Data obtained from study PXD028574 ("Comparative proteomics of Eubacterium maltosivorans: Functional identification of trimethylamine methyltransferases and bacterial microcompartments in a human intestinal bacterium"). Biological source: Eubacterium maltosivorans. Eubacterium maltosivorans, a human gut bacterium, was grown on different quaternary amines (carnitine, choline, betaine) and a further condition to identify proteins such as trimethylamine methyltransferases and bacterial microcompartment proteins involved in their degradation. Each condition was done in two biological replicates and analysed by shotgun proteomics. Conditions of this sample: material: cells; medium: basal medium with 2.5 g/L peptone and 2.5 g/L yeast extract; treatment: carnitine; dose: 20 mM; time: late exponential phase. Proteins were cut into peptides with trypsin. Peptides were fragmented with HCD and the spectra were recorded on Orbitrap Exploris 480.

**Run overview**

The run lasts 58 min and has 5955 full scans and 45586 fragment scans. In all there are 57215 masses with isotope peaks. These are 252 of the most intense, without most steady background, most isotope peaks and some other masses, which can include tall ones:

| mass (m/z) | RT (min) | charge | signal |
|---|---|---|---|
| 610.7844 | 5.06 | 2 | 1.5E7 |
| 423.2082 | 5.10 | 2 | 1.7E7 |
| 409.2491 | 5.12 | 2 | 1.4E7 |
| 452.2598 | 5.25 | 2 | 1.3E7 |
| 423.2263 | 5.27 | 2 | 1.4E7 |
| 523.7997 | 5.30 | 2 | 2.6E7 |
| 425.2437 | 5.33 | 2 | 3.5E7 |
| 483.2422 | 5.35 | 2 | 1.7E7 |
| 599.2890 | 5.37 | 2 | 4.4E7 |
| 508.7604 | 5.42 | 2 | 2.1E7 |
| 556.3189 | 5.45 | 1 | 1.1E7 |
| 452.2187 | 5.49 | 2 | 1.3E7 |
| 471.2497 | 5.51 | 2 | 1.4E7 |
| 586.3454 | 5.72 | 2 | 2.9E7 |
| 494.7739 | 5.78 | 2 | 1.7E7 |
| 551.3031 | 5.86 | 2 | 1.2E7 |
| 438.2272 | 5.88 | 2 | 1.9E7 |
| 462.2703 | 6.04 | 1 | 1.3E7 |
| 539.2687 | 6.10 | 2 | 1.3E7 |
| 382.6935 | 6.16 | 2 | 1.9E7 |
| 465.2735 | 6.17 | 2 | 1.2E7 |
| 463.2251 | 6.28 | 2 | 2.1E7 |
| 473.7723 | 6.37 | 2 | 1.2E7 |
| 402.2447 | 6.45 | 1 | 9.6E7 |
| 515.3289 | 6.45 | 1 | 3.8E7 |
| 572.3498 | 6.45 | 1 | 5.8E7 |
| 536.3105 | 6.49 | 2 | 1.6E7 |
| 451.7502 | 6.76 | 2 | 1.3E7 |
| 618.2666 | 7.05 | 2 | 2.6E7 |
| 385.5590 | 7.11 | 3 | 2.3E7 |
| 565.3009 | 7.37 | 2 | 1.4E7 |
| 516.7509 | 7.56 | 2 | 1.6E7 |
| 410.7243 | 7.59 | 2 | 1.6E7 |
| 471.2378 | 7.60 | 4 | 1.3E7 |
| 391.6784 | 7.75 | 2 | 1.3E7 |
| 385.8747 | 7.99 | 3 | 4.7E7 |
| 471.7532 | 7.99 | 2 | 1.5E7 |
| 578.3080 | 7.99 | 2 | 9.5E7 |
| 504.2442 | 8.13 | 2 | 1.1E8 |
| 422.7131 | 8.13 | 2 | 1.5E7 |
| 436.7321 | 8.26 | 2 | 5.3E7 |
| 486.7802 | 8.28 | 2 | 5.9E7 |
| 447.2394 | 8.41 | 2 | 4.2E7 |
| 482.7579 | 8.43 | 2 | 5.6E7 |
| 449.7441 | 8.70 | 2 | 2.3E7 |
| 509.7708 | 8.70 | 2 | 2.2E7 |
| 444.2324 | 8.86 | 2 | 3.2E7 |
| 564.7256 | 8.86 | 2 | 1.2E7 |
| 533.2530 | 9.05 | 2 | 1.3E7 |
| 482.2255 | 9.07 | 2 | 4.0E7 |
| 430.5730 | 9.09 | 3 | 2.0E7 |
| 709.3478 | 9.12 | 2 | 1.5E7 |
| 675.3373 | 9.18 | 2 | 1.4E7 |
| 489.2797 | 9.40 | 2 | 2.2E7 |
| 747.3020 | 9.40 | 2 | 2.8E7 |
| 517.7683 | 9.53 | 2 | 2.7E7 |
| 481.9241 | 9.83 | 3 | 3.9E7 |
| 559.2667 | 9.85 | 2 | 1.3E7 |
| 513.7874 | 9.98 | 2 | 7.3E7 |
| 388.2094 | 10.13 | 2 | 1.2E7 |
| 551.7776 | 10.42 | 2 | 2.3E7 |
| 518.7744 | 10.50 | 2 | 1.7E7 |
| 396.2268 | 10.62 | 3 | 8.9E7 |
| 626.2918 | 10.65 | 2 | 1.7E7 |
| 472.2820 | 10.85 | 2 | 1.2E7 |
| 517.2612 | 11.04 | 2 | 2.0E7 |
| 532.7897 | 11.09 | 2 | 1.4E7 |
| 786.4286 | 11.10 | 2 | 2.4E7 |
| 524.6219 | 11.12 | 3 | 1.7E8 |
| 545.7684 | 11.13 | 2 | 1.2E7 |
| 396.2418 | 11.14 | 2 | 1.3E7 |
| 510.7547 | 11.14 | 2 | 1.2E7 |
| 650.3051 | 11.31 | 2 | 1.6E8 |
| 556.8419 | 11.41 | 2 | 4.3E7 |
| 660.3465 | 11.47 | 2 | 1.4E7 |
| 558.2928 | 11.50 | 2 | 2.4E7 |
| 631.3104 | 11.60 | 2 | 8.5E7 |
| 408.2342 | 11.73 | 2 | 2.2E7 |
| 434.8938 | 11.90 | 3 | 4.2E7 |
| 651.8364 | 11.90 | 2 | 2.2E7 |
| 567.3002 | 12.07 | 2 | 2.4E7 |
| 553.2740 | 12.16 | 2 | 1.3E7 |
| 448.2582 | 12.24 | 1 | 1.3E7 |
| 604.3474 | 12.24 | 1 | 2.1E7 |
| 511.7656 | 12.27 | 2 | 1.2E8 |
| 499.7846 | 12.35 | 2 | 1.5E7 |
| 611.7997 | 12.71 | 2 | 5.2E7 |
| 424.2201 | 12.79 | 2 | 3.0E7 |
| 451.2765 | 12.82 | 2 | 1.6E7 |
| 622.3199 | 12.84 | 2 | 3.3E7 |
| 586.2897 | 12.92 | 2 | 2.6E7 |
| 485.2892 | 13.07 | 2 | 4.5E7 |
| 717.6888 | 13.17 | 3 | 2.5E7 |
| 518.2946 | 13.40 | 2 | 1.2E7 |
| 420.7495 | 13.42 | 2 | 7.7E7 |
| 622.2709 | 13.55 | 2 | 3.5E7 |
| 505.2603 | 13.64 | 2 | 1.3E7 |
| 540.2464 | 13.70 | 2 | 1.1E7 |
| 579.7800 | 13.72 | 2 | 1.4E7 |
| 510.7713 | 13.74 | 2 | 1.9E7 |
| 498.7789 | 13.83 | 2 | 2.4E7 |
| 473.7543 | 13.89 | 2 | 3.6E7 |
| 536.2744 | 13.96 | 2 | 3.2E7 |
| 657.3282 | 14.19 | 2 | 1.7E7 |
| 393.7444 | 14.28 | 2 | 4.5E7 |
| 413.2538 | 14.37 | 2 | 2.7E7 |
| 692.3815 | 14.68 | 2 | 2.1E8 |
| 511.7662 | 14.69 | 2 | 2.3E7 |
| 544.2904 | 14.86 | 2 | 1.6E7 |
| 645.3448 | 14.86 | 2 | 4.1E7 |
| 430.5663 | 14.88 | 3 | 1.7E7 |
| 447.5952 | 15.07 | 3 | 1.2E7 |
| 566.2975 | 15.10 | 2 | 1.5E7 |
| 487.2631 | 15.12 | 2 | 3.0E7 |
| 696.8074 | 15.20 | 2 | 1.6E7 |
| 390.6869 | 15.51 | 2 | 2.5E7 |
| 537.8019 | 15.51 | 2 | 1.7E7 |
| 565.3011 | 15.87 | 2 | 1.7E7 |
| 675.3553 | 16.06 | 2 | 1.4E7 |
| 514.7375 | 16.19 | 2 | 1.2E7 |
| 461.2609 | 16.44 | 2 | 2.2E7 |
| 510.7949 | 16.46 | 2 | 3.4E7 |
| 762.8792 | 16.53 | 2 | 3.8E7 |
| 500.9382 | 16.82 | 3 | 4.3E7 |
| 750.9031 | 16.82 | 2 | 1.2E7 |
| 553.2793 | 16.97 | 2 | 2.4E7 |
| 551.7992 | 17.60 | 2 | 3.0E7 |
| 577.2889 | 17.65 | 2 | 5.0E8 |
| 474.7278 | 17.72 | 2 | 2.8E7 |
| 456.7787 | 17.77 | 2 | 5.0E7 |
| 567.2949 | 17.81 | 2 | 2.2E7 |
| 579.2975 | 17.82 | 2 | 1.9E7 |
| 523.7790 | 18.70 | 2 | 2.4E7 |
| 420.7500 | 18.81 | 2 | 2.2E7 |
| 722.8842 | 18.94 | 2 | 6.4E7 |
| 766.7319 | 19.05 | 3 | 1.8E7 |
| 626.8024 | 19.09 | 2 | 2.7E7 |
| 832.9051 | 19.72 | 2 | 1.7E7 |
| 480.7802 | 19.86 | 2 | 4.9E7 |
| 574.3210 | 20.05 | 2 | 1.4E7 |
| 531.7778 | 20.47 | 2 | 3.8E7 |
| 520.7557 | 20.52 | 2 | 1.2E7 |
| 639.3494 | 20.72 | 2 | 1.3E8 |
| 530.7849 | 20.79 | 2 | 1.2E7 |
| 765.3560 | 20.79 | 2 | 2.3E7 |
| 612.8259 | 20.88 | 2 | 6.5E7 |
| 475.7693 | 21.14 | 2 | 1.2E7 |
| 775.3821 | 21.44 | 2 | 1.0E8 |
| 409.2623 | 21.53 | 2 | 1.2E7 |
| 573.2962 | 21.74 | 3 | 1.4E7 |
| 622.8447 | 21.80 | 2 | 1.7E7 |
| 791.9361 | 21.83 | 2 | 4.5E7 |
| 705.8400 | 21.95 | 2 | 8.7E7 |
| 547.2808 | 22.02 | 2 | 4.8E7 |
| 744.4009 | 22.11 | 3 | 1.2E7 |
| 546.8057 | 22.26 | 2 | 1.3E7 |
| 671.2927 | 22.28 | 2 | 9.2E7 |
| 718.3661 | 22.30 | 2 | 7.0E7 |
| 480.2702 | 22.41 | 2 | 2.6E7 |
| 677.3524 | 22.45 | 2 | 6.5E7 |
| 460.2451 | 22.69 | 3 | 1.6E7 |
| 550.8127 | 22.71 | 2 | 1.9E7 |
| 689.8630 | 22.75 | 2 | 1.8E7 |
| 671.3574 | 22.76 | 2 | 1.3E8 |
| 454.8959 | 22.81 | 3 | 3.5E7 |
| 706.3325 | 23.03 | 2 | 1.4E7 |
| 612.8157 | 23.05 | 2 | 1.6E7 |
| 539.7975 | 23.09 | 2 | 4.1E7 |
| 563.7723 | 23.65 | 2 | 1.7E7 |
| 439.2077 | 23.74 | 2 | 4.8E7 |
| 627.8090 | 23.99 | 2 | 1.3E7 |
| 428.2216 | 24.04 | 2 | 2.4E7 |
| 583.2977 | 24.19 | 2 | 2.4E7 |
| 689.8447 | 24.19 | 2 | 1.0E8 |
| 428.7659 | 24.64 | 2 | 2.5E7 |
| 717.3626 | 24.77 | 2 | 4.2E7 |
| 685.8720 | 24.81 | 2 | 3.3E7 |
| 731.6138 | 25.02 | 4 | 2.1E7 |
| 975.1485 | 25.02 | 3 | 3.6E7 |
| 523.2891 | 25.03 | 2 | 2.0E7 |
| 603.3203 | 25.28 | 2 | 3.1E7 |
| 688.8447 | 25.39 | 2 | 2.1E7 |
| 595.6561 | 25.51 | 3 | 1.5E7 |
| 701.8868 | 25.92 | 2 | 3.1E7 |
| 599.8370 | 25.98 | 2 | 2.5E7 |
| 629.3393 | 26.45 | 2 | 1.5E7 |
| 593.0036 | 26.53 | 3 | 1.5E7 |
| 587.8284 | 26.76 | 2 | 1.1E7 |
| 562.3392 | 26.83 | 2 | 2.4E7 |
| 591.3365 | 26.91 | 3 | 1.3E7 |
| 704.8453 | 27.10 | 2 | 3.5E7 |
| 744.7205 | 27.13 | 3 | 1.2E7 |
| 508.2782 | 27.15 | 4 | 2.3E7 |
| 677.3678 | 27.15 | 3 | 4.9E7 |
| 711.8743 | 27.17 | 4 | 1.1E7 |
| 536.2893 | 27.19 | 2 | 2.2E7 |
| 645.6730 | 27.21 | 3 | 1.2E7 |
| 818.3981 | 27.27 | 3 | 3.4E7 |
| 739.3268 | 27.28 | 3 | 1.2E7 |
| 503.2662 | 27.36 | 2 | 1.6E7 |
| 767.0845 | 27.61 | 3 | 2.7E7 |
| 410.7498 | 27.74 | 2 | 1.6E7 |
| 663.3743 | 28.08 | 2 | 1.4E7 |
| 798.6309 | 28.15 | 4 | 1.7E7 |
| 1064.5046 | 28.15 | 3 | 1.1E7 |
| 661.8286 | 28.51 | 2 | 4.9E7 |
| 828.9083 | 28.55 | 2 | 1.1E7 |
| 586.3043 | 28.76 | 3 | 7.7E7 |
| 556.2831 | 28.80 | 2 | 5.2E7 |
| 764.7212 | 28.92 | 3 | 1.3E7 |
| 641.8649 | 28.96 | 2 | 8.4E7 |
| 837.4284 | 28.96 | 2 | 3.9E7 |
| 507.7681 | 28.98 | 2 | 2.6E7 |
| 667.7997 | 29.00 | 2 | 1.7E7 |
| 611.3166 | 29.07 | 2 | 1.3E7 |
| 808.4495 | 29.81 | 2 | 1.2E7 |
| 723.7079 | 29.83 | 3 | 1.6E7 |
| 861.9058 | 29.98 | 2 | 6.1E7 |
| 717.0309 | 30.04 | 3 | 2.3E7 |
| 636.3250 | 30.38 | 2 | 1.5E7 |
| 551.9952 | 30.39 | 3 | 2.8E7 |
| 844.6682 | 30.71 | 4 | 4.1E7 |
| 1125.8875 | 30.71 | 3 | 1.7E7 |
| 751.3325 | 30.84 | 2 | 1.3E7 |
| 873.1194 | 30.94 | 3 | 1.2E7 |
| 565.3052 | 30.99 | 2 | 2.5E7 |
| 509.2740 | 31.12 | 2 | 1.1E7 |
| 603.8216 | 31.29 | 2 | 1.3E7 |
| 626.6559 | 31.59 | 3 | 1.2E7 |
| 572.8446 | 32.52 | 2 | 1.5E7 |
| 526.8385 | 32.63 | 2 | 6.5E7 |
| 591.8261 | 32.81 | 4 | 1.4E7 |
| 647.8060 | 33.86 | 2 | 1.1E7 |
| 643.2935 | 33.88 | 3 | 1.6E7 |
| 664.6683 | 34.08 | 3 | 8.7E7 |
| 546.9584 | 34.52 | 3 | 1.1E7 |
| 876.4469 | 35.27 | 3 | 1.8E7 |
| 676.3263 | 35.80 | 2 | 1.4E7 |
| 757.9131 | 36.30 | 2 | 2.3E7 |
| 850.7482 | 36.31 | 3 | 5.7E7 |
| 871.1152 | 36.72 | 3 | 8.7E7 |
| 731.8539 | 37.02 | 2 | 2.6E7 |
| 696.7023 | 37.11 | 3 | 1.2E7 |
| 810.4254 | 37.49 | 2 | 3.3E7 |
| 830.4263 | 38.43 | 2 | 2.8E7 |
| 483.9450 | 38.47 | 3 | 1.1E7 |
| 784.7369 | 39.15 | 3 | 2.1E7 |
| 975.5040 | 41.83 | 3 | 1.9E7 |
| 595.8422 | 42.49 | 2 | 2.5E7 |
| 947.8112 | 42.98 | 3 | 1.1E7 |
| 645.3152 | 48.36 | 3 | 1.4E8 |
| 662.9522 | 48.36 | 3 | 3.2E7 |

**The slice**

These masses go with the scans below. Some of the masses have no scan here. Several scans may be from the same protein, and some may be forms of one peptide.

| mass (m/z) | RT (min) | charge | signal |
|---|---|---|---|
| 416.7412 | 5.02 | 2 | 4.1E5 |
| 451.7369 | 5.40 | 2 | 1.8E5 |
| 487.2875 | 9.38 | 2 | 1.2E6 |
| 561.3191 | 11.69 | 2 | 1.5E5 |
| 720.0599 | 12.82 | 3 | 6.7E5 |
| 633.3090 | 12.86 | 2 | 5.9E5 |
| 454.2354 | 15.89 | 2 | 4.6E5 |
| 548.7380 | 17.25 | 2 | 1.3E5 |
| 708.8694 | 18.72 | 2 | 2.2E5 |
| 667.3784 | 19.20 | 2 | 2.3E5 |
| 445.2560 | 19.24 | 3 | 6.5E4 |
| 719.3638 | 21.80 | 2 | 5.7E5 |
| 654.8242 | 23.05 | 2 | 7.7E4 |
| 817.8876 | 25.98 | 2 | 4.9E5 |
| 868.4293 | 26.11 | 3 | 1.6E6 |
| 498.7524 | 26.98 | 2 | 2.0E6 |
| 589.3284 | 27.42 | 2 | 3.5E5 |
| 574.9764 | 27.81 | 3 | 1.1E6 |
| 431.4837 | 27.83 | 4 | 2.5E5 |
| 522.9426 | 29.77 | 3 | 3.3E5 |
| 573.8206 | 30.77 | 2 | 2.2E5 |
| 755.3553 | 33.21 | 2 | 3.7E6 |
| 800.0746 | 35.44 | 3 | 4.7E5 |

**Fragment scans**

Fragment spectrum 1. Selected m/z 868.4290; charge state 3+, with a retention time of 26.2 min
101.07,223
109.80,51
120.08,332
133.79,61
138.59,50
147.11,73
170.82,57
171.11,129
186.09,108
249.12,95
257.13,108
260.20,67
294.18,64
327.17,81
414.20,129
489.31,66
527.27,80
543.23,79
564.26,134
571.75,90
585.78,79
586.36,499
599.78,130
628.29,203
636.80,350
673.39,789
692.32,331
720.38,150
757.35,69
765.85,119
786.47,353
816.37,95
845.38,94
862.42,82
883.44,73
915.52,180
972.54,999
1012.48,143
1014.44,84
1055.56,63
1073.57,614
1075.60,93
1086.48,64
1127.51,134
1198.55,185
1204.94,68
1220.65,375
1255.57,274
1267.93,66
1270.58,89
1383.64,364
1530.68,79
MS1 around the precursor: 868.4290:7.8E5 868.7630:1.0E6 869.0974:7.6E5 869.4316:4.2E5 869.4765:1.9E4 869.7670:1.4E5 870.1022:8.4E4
Possible sequences:
1) LGAQNVHYEDAGQFTGEISPTQLK, 99%
Fragment annotation: {"immonium Q": 101.07, "immonium F": 120.08, "y1": 147.11, "b2": 171.11, "internal GQ": 186.09, "internal FT": 249.12, "internal GAQ": 257.13, "y2": 260.20, "internal PTQ": 327.17, "internal SPTQ": 414.20, "y4": 489.31, "b10²⁺": 564.26, "y5": 586.36, "b11²⁺": 599.78, "b12²⁺": 628.29, "y6": 673.39, "b13²⁺": 692.32, "b7": 720.38, "b14-NH3²⁺": 757.35, "b14²⁺": 765.85, "y7": 786.47, "b15²⁺": 816.37, "prec-H2O³⁺": 862.42, "b8": 883.44, "y8": 915.52, "y9": 972.54, "b9": 1012.48, "y10-H2O": 1055.56, "y10": 1073.57, "b10": 1127.51, "b11": 1198.55, "y11": 1220.65, "b12": 1255.57, "b13": 1383.64, "b14": 1530.68}

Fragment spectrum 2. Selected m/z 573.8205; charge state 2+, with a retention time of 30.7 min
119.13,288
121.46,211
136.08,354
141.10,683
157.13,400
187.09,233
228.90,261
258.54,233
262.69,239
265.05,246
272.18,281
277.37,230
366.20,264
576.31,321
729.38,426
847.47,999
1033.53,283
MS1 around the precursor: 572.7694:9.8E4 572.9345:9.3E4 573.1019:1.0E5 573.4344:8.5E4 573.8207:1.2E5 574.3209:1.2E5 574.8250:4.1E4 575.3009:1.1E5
Possible sequences:
1) IWGTLAMNLK, 90%
Fragment annotation: {"a2": 272.18, "y5": 576.31, "y8": 847.47, "y9": 1033.53}

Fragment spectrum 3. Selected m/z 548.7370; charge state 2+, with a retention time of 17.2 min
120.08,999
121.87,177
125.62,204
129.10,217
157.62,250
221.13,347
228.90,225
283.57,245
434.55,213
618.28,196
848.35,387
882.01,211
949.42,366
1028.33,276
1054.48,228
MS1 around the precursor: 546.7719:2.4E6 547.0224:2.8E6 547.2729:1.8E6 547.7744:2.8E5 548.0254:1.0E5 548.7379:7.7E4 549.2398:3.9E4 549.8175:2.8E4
Possible sequences:
1) FTDDWEQR, 70%
Fragment annotation: {"immonium F": 120.08, "a2": 221.13, "y6": 848.35, "y7": 949.42}

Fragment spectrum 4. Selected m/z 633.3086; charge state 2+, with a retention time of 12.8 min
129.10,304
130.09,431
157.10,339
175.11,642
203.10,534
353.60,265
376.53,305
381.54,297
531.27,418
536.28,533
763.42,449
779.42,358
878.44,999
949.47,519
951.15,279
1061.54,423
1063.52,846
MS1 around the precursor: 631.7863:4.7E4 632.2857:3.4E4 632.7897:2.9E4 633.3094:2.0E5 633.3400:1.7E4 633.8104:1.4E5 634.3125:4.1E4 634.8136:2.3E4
Possible sequences:
1) TTNADNINQFK, 99%
Fragment annotation: {"y1-H2O": 129.10, "y1-NH3": 130.09, "a2": 175.11, "b2": 203.10, "y4": 536.28, "y6": 763.42, "y7": 878.44, "y8": 949.47, "y9": 1063.52}

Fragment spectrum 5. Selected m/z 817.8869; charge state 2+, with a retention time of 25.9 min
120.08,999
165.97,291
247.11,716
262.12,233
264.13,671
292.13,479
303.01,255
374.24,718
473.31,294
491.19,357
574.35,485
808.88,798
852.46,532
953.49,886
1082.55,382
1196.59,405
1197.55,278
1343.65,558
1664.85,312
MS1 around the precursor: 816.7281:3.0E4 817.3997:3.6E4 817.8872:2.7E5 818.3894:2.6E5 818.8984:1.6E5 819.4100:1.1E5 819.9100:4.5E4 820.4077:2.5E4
Possible sequences:
1) QYFNETDYTVNLK, 99%
Fragment annotation: {"immonium F": 120.08, "internal FN": 262.12, "a2": 264.13, "b2": 292.13, "y3": 374.24, "y4": 473.31, "y5": 574.35, "prec-H2O²⁺": 808.88, "y7": 852.46, "y8": 953.49, "y9": 1082.55, "y10": 1196.59, "y11": 1343.65}

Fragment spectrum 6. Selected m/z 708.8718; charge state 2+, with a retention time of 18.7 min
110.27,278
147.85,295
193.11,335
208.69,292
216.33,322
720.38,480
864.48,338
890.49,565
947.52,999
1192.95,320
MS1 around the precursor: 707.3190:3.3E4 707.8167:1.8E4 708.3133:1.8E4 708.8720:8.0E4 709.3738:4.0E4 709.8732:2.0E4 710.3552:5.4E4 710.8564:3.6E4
Possible sequences:
1) SDGPIGGITVTANSK, 60%
Fragment annotation: {"y7": 720.38, "y9": 890.49, "y10": 947.52}

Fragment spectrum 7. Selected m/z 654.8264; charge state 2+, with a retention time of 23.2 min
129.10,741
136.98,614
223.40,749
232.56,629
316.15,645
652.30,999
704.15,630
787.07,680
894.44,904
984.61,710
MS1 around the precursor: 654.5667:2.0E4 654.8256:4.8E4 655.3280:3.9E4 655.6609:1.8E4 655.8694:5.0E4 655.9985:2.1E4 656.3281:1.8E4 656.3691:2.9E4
Possible sequences:
1) DVTVELYGEAGR, 55%
Fragment annotation: {"b3": 316.15, "y6": 652.30, "y8": 894.44}

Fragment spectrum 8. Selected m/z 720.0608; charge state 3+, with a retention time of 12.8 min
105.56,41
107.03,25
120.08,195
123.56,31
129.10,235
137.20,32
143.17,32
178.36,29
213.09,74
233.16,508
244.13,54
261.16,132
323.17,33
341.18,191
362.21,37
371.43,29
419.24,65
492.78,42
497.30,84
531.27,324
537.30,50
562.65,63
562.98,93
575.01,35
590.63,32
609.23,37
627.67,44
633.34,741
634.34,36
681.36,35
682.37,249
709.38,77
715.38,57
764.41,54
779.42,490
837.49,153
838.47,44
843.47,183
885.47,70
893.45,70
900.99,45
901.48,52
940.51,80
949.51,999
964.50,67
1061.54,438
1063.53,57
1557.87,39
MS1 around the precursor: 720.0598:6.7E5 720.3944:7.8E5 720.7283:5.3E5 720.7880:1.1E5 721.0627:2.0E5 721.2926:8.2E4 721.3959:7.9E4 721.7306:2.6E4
Possible sequences: none found

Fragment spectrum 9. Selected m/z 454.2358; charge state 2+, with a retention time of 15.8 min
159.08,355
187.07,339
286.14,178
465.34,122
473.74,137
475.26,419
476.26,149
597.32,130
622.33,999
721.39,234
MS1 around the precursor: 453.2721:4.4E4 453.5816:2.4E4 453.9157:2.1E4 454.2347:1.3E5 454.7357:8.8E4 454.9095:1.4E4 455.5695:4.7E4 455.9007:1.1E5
Possible sequences:
1) DAVFNVSR, 90%
Fragment annotation: {"a2": 159.08, "b2": 187.07, "b3": 286.14, "y4": 475.26, "y5": 622.33, "y6": 721.39}

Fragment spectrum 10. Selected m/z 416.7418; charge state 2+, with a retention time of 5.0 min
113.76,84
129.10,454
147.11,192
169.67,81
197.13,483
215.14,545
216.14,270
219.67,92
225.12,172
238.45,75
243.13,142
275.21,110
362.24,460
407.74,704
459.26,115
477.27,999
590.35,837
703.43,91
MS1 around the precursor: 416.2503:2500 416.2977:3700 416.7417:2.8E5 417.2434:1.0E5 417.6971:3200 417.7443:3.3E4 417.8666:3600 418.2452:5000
Possible sequences:
1) ELIDSKK, 99%
Fragment annotation: {"y1-H2O": 129.10, "y1": 147.11, "a2": 215.14, "internal SK": 216.14, "b2-H2O": 225.12, "b2": 243.13, "y2": 275.21, "y3": 362.24, "prec-H2O²⁺": 407.74, "y4-H2O": 459.26, "y4": 477.27, "y5": 590.35, "y6": 703.43}

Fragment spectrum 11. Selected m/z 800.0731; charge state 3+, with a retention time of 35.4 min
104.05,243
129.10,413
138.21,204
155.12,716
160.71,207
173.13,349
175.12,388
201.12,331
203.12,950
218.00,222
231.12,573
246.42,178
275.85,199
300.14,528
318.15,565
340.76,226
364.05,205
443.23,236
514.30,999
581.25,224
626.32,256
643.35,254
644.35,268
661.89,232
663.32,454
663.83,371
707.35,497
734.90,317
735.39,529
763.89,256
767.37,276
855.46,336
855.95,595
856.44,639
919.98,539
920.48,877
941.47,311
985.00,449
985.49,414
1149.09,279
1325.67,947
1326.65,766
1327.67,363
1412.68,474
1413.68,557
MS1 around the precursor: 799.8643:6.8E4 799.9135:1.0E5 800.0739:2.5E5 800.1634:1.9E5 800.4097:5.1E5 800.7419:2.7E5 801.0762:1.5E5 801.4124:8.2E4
Possible sequences:
1) VMSISGINALSPLAYDHDPIER, 90%
Fragment annotation: {"immonium M": 104.05, "y1": 175.12, "a2": 203.12, "b2": 231.12, "b3-H2O": 300.14, "b3": 318.15, "y4": 514.30, "y11²⁺": 663.32, "y12": 1412.68, "y12 isotope": 1413.68}

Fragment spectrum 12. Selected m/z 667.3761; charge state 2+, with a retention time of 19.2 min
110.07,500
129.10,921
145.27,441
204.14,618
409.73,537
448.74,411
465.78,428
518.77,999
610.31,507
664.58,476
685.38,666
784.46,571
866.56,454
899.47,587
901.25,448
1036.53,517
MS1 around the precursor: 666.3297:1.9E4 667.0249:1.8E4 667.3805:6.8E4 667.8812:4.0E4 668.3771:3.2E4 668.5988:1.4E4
Possible sequences:
1) IALHDVPAEAIGK, 90%
Fragment annotation: {"immonium H": 110.07, "y1-H2O": 129.10, "y2": 204.14, "y10²⁺": 518.77, "y7": 685.38, "y8": 784.46, "y9": 899.47, "y10": 1036.53}

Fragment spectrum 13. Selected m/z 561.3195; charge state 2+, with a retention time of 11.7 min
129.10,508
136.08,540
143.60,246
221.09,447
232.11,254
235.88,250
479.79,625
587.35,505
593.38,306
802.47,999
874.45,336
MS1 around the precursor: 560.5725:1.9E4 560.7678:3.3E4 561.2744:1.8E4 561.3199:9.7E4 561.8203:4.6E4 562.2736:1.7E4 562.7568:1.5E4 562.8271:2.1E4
Possible sequences:
1) YGVSKEVLAR, 90%
Fragment annotation: {"immonium Y": 136.08, "b2": 221.09, "y9²⁺": 479.79, "y5": 587.35, "y7": 802.47}

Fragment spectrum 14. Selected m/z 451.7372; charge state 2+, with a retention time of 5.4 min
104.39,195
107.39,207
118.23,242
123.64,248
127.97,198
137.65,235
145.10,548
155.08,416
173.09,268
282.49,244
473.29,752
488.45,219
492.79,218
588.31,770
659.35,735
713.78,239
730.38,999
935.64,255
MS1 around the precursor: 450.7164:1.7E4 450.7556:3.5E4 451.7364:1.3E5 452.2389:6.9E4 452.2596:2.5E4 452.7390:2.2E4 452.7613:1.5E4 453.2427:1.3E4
Possible sequences:
1) ATAADGQIR, 99%
Fragment annotation: {"a2": 145.10, "b2-H2O": 155.08, "b2": 173.09, "y4": 473.29, "y5": 588.31, "y6": 659.35, "y7": 730.38}

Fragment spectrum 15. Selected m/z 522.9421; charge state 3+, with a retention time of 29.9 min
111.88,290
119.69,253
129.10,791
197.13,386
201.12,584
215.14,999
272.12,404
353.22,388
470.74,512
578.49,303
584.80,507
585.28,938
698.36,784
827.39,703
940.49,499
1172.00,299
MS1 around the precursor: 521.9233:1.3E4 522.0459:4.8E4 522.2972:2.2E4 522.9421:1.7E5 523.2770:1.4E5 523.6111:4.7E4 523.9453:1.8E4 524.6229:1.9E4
Possible sequences:
1) EIGVDILEIGHSER, 90%
Fragment annotation: {"a2": 215.14, "internal GVD": 272.12, "y8²⁺": 470.74, "y10²⁺": 584.80, "y5": 585.28, "y6": 698.36, "y7": 827.39, "y8": 940.49}

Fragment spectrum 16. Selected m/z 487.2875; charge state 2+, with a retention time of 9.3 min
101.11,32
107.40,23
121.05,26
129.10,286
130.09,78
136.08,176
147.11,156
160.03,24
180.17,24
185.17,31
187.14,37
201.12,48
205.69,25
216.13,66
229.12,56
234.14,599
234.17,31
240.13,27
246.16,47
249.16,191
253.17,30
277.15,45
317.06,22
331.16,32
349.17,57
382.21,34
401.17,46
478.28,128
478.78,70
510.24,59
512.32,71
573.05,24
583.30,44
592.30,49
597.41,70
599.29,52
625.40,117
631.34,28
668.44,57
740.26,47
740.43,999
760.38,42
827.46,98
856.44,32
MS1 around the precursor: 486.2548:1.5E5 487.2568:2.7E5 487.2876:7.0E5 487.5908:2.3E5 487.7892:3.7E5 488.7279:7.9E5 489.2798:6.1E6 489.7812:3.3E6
Possible sequences:
1) IRELIDSK, 85%
2) LRELLDSK, 10%
Leucine and isoleucine cannot be told apart here.
Fragment annotation, taking the likeliest candidate: {"immonium K": 101.11, "y1-H2O": 129.10, "y1-NH3": 130.09, "y1": 147.11, "internal ID-CO": 201.12, "y2-H2O": 216.13, "internal ID": 229.12, "y2": 234.14, "b2-NH3": 253.17, "y3-H2O": 331.16, "y3": 349.17, "b3-NH3": 382.21, "prec-H2O²⁺": 478.28, "prec-NH3²⁺": 478.78, "b4": 512.32, "a5": 597.41, "b5": 625.40, "b6": 740.43, "b7": 827.46}

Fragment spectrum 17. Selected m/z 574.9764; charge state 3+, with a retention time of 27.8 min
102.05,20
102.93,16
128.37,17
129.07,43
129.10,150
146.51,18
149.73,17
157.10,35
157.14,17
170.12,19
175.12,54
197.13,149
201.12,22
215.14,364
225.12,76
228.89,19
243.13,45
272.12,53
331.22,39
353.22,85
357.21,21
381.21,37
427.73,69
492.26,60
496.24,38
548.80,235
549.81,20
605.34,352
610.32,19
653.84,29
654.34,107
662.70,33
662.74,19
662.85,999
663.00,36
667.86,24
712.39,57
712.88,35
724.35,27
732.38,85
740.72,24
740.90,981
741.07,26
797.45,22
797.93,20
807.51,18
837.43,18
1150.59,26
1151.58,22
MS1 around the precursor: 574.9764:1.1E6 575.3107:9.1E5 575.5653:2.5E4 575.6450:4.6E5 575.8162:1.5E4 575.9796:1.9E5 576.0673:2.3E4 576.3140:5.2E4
Possible sequences:
1) EIGVDILEIGHSERR, 99%
Fragment annotation: {"a1": 102.05, "internal GV-CO": 129.10, "internal GV": 157.10, "y1": 175.12, "a2": 215.14, "b2-H2O": 225.12, "b2": 243.13, "internal GVD": 272.12, "y2": 331.22, "b4-H2O": 381.21, "y7²⁺": 427.73, "y8²⁺": 492.26, "b5-H2O": 496.24, "y9²⁺": 548.80, "y10²⁺": 605.34, "y11-H2O²⁺": 653.84, "y11-NH3²⁺": 654.34, "y11²⁺": 662.85, "y12²⁺": 712.39, "y6-NH3": 724.35, "y13-NH3²⁺": 732.38, "y13²⁺": 740.90, "y14²⁺": 797.45, "y7-NH3": 837.43}

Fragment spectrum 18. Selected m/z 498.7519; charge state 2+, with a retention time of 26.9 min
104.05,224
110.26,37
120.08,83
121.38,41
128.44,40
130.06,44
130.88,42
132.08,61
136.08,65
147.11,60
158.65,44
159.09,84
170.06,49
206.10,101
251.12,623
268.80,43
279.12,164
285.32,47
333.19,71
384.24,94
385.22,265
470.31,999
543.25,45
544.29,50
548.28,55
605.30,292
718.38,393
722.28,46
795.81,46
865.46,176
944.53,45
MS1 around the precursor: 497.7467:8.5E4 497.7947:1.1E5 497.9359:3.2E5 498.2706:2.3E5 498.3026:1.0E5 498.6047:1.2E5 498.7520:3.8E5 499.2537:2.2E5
Possible sequences:
1) MFLGTNWK, 99%
Fragment annotation: {"immonium M": 104.05, "immonium F": 120.08, "y1": 147.11, "immonium W": 159.09, "a2": 251.12, "b2": 279.12, "y2": 333.19, "y4": 548.28, "y5": 605.30, "y6": 718.38, "y7": 865.46}

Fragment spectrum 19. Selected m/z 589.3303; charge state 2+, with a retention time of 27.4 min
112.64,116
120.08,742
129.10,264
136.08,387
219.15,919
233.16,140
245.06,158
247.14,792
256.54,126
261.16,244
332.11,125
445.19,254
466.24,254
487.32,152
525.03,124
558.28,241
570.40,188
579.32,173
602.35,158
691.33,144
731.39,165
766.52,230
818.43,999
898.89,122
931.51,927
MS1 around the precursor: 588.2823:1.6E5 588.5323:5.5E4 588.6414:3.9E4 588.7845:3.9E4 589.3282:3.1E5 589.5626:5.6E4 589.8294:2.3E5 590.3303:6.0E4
Possible sequences:
1) VFISEDLLNK, 90%
Fragment annotation: {"immonium F": 120.08, "y1-H2O": 129.10, "a2": 219.15, "b2": 247.14, "y2": 261.16, "internal SED": 332.11, "internal ISED": 445.19, "y4": 487.32, "y5": 602.35, "b6": 691.33, "y6": 731.39, "y7": 818.43, "y8": 931.51}

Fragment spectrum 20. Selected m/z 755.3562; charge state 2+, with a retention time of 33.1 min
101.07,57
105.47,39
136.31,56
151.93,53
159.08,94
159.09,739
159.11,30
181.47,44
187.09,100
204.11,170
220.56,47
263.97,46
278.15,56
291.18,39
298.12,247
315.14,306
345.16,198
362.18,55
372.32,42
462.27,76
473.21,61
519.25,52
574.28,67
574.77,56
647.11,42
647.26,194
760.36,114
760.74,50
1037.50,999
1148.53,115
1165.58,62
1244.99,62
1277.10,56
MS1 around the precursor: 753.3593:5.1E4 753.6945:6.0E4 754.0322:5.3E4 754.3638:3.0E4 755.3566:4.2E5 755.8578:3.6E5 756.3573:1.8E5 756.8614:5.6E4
Possible sequences:
1) SAWQPDSFEAIMK, 90%
Fragment annotation: {"immonium Q": 101.07, "b2": 159.08, "immonium W": 159.09, "y2": 278.15, "internal WQ": 315.14, "b3": 345.16, "y4": 462.27, "b4": 473.21, "y9²⁺": 519.25, "y10-H2O²⁺": 574.28, "y10-NH3²⁺": 574.77, "internal PDSFEA": 647.26, "y9": 1037.50, "y10-NH3": 1148.53}

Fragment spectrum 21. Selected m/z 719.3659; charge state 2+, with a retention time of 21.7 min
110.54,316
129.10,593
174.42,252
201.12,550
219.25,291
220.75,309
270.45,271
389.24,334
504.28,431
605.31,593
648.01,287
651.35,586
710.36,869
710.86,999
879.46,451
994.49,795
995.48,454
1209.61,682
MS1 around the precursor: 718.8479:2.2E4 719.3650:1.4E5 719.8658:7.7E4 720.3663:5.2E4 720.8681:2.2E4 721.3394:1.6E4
Possible sequences:
1) EVSKDEVFDLTR, 99%
Fragment annotation: {"a2": 201.12, "y4": 504.28, "y10²⁺": 605.31, "y5": 651.35, "prec-H2O²⁺": 710.36, "prec-NH3²⁺": 710.86, "y7": 879.46, "y8": 994.49, "y10": 1209.61}

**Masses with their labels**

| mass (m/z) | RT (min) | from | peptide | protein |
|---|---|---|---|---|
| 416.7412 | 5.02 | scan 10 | ELIDSKK | Triosephosphate isomerase (A0A4P9CCL6) |
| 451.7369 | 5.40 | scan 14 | ATAADGQIR | hslO |
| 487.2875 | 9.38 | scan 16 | IRELIDSK | Triosephosphate isomerase (A0A4P9CCL6) |
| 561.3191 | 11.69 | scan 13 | YGVSKEVLAR | Triosephosphate isomerase (A0A4P9CCL6) |
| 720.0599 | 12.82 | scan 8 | unknown | - |
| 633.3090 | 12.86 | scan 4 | TTNADNINQFK | Trimethylamine methyltransferase (A0A4P9CA32) |
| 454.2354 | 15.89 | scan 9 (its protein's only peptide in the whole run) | DAVFNVSR | thrB (rests on one peptide) |
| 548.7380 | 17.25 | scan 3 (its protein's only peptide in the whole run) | FTDDWEQR (uncertain) | Restriction endonuclease subunit S (A0A4P9C9T8), if the peptide is right (rests on one peptide) |
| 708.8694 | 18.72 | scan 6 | SDGPIGGITVTANSK (uncertain) | hslO, if the peptide is right |
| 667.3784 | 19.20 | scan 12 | IALHDVPAEAIGK | Triosephosphate isomerase (A0A4P9CCL6) |
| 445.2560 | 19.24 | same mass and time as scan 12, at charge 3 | IALHDVPAEAIGK | Triosephosphate isomerase (A0A4P9CCL6) |
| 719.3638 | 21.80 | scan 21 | EVSKDEVFDLTR | Trimethylamine methyltransferase (A0A4P9CA32) |
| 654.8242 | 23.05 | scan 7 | DVTVELYGEAGR (uncertain) | Triosephosphate isomerase (A0A4P9CCL6), if the peptide is right |
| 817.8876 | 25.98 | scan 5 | QYFNETDYTVNLK | Triosephosphate isomerase (A0A4P9CCL6) |
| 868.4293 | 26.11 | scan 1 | LGAQNVHYEDAGQFTGEISPTQLK | Triosephosphate isomerase (A0A4P9CCL6) |
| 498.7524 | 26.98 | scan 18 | MFLGTNWK | Triosephosphate isomerase (A0A4P9CCL6) |
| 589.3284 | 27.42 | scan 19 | VFISEDLLNK | Trimethylamine methyltransferase (A0A4P9CA32) |
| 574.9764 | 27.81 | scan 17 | EIGVDILEIGHSERR | Triosephosphate isomerase (A0A4P9CCL6) |
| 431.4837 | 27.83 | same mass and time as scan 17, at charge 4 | EIGVDILEIGHSERR | Triosephosphate isomerase (A0A4P9CCL6) |
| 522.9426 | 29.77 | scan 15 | EIGVDILEIGHSER | Triosephosphate isomerase (A0A4P9CCL6) |
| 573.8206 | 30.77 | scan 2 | IWGTLAMNLK | Trimethylamine methyltransferase (A0A4P9CA32) |
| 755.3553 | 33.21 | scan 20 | SAWQPDSFEAIMK | Triosephosphate isomerase (A0A4P9CCL6) |
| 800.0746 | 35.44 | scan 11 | VMSISGINALSPLAYDHDPIER | Trimethylamine methyltransferase (A0A4P9CA32) |

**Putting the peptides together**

- Scans 1, 5, 10, 12, 13, 15, 16, 17, 18 and 20: 10 peptides of Triosephosphate isomerase (CPZ25_014530, A0A4P9CCL6). These scans cover residues 4-11, 50-58, 63-114, 138-147, 151-163 and 238-250 of its 257 residues. Scan 7 may belong here too.
- Scans 2, 4, 11, 19 and 21: 5 peptides of Trimethylamine methyltransferase (CPZ25_014380, A0A4P9CA32). These scans cover residues 52-61, 109-119, 147-156, 171-182 and 200-221 of its 482 residues.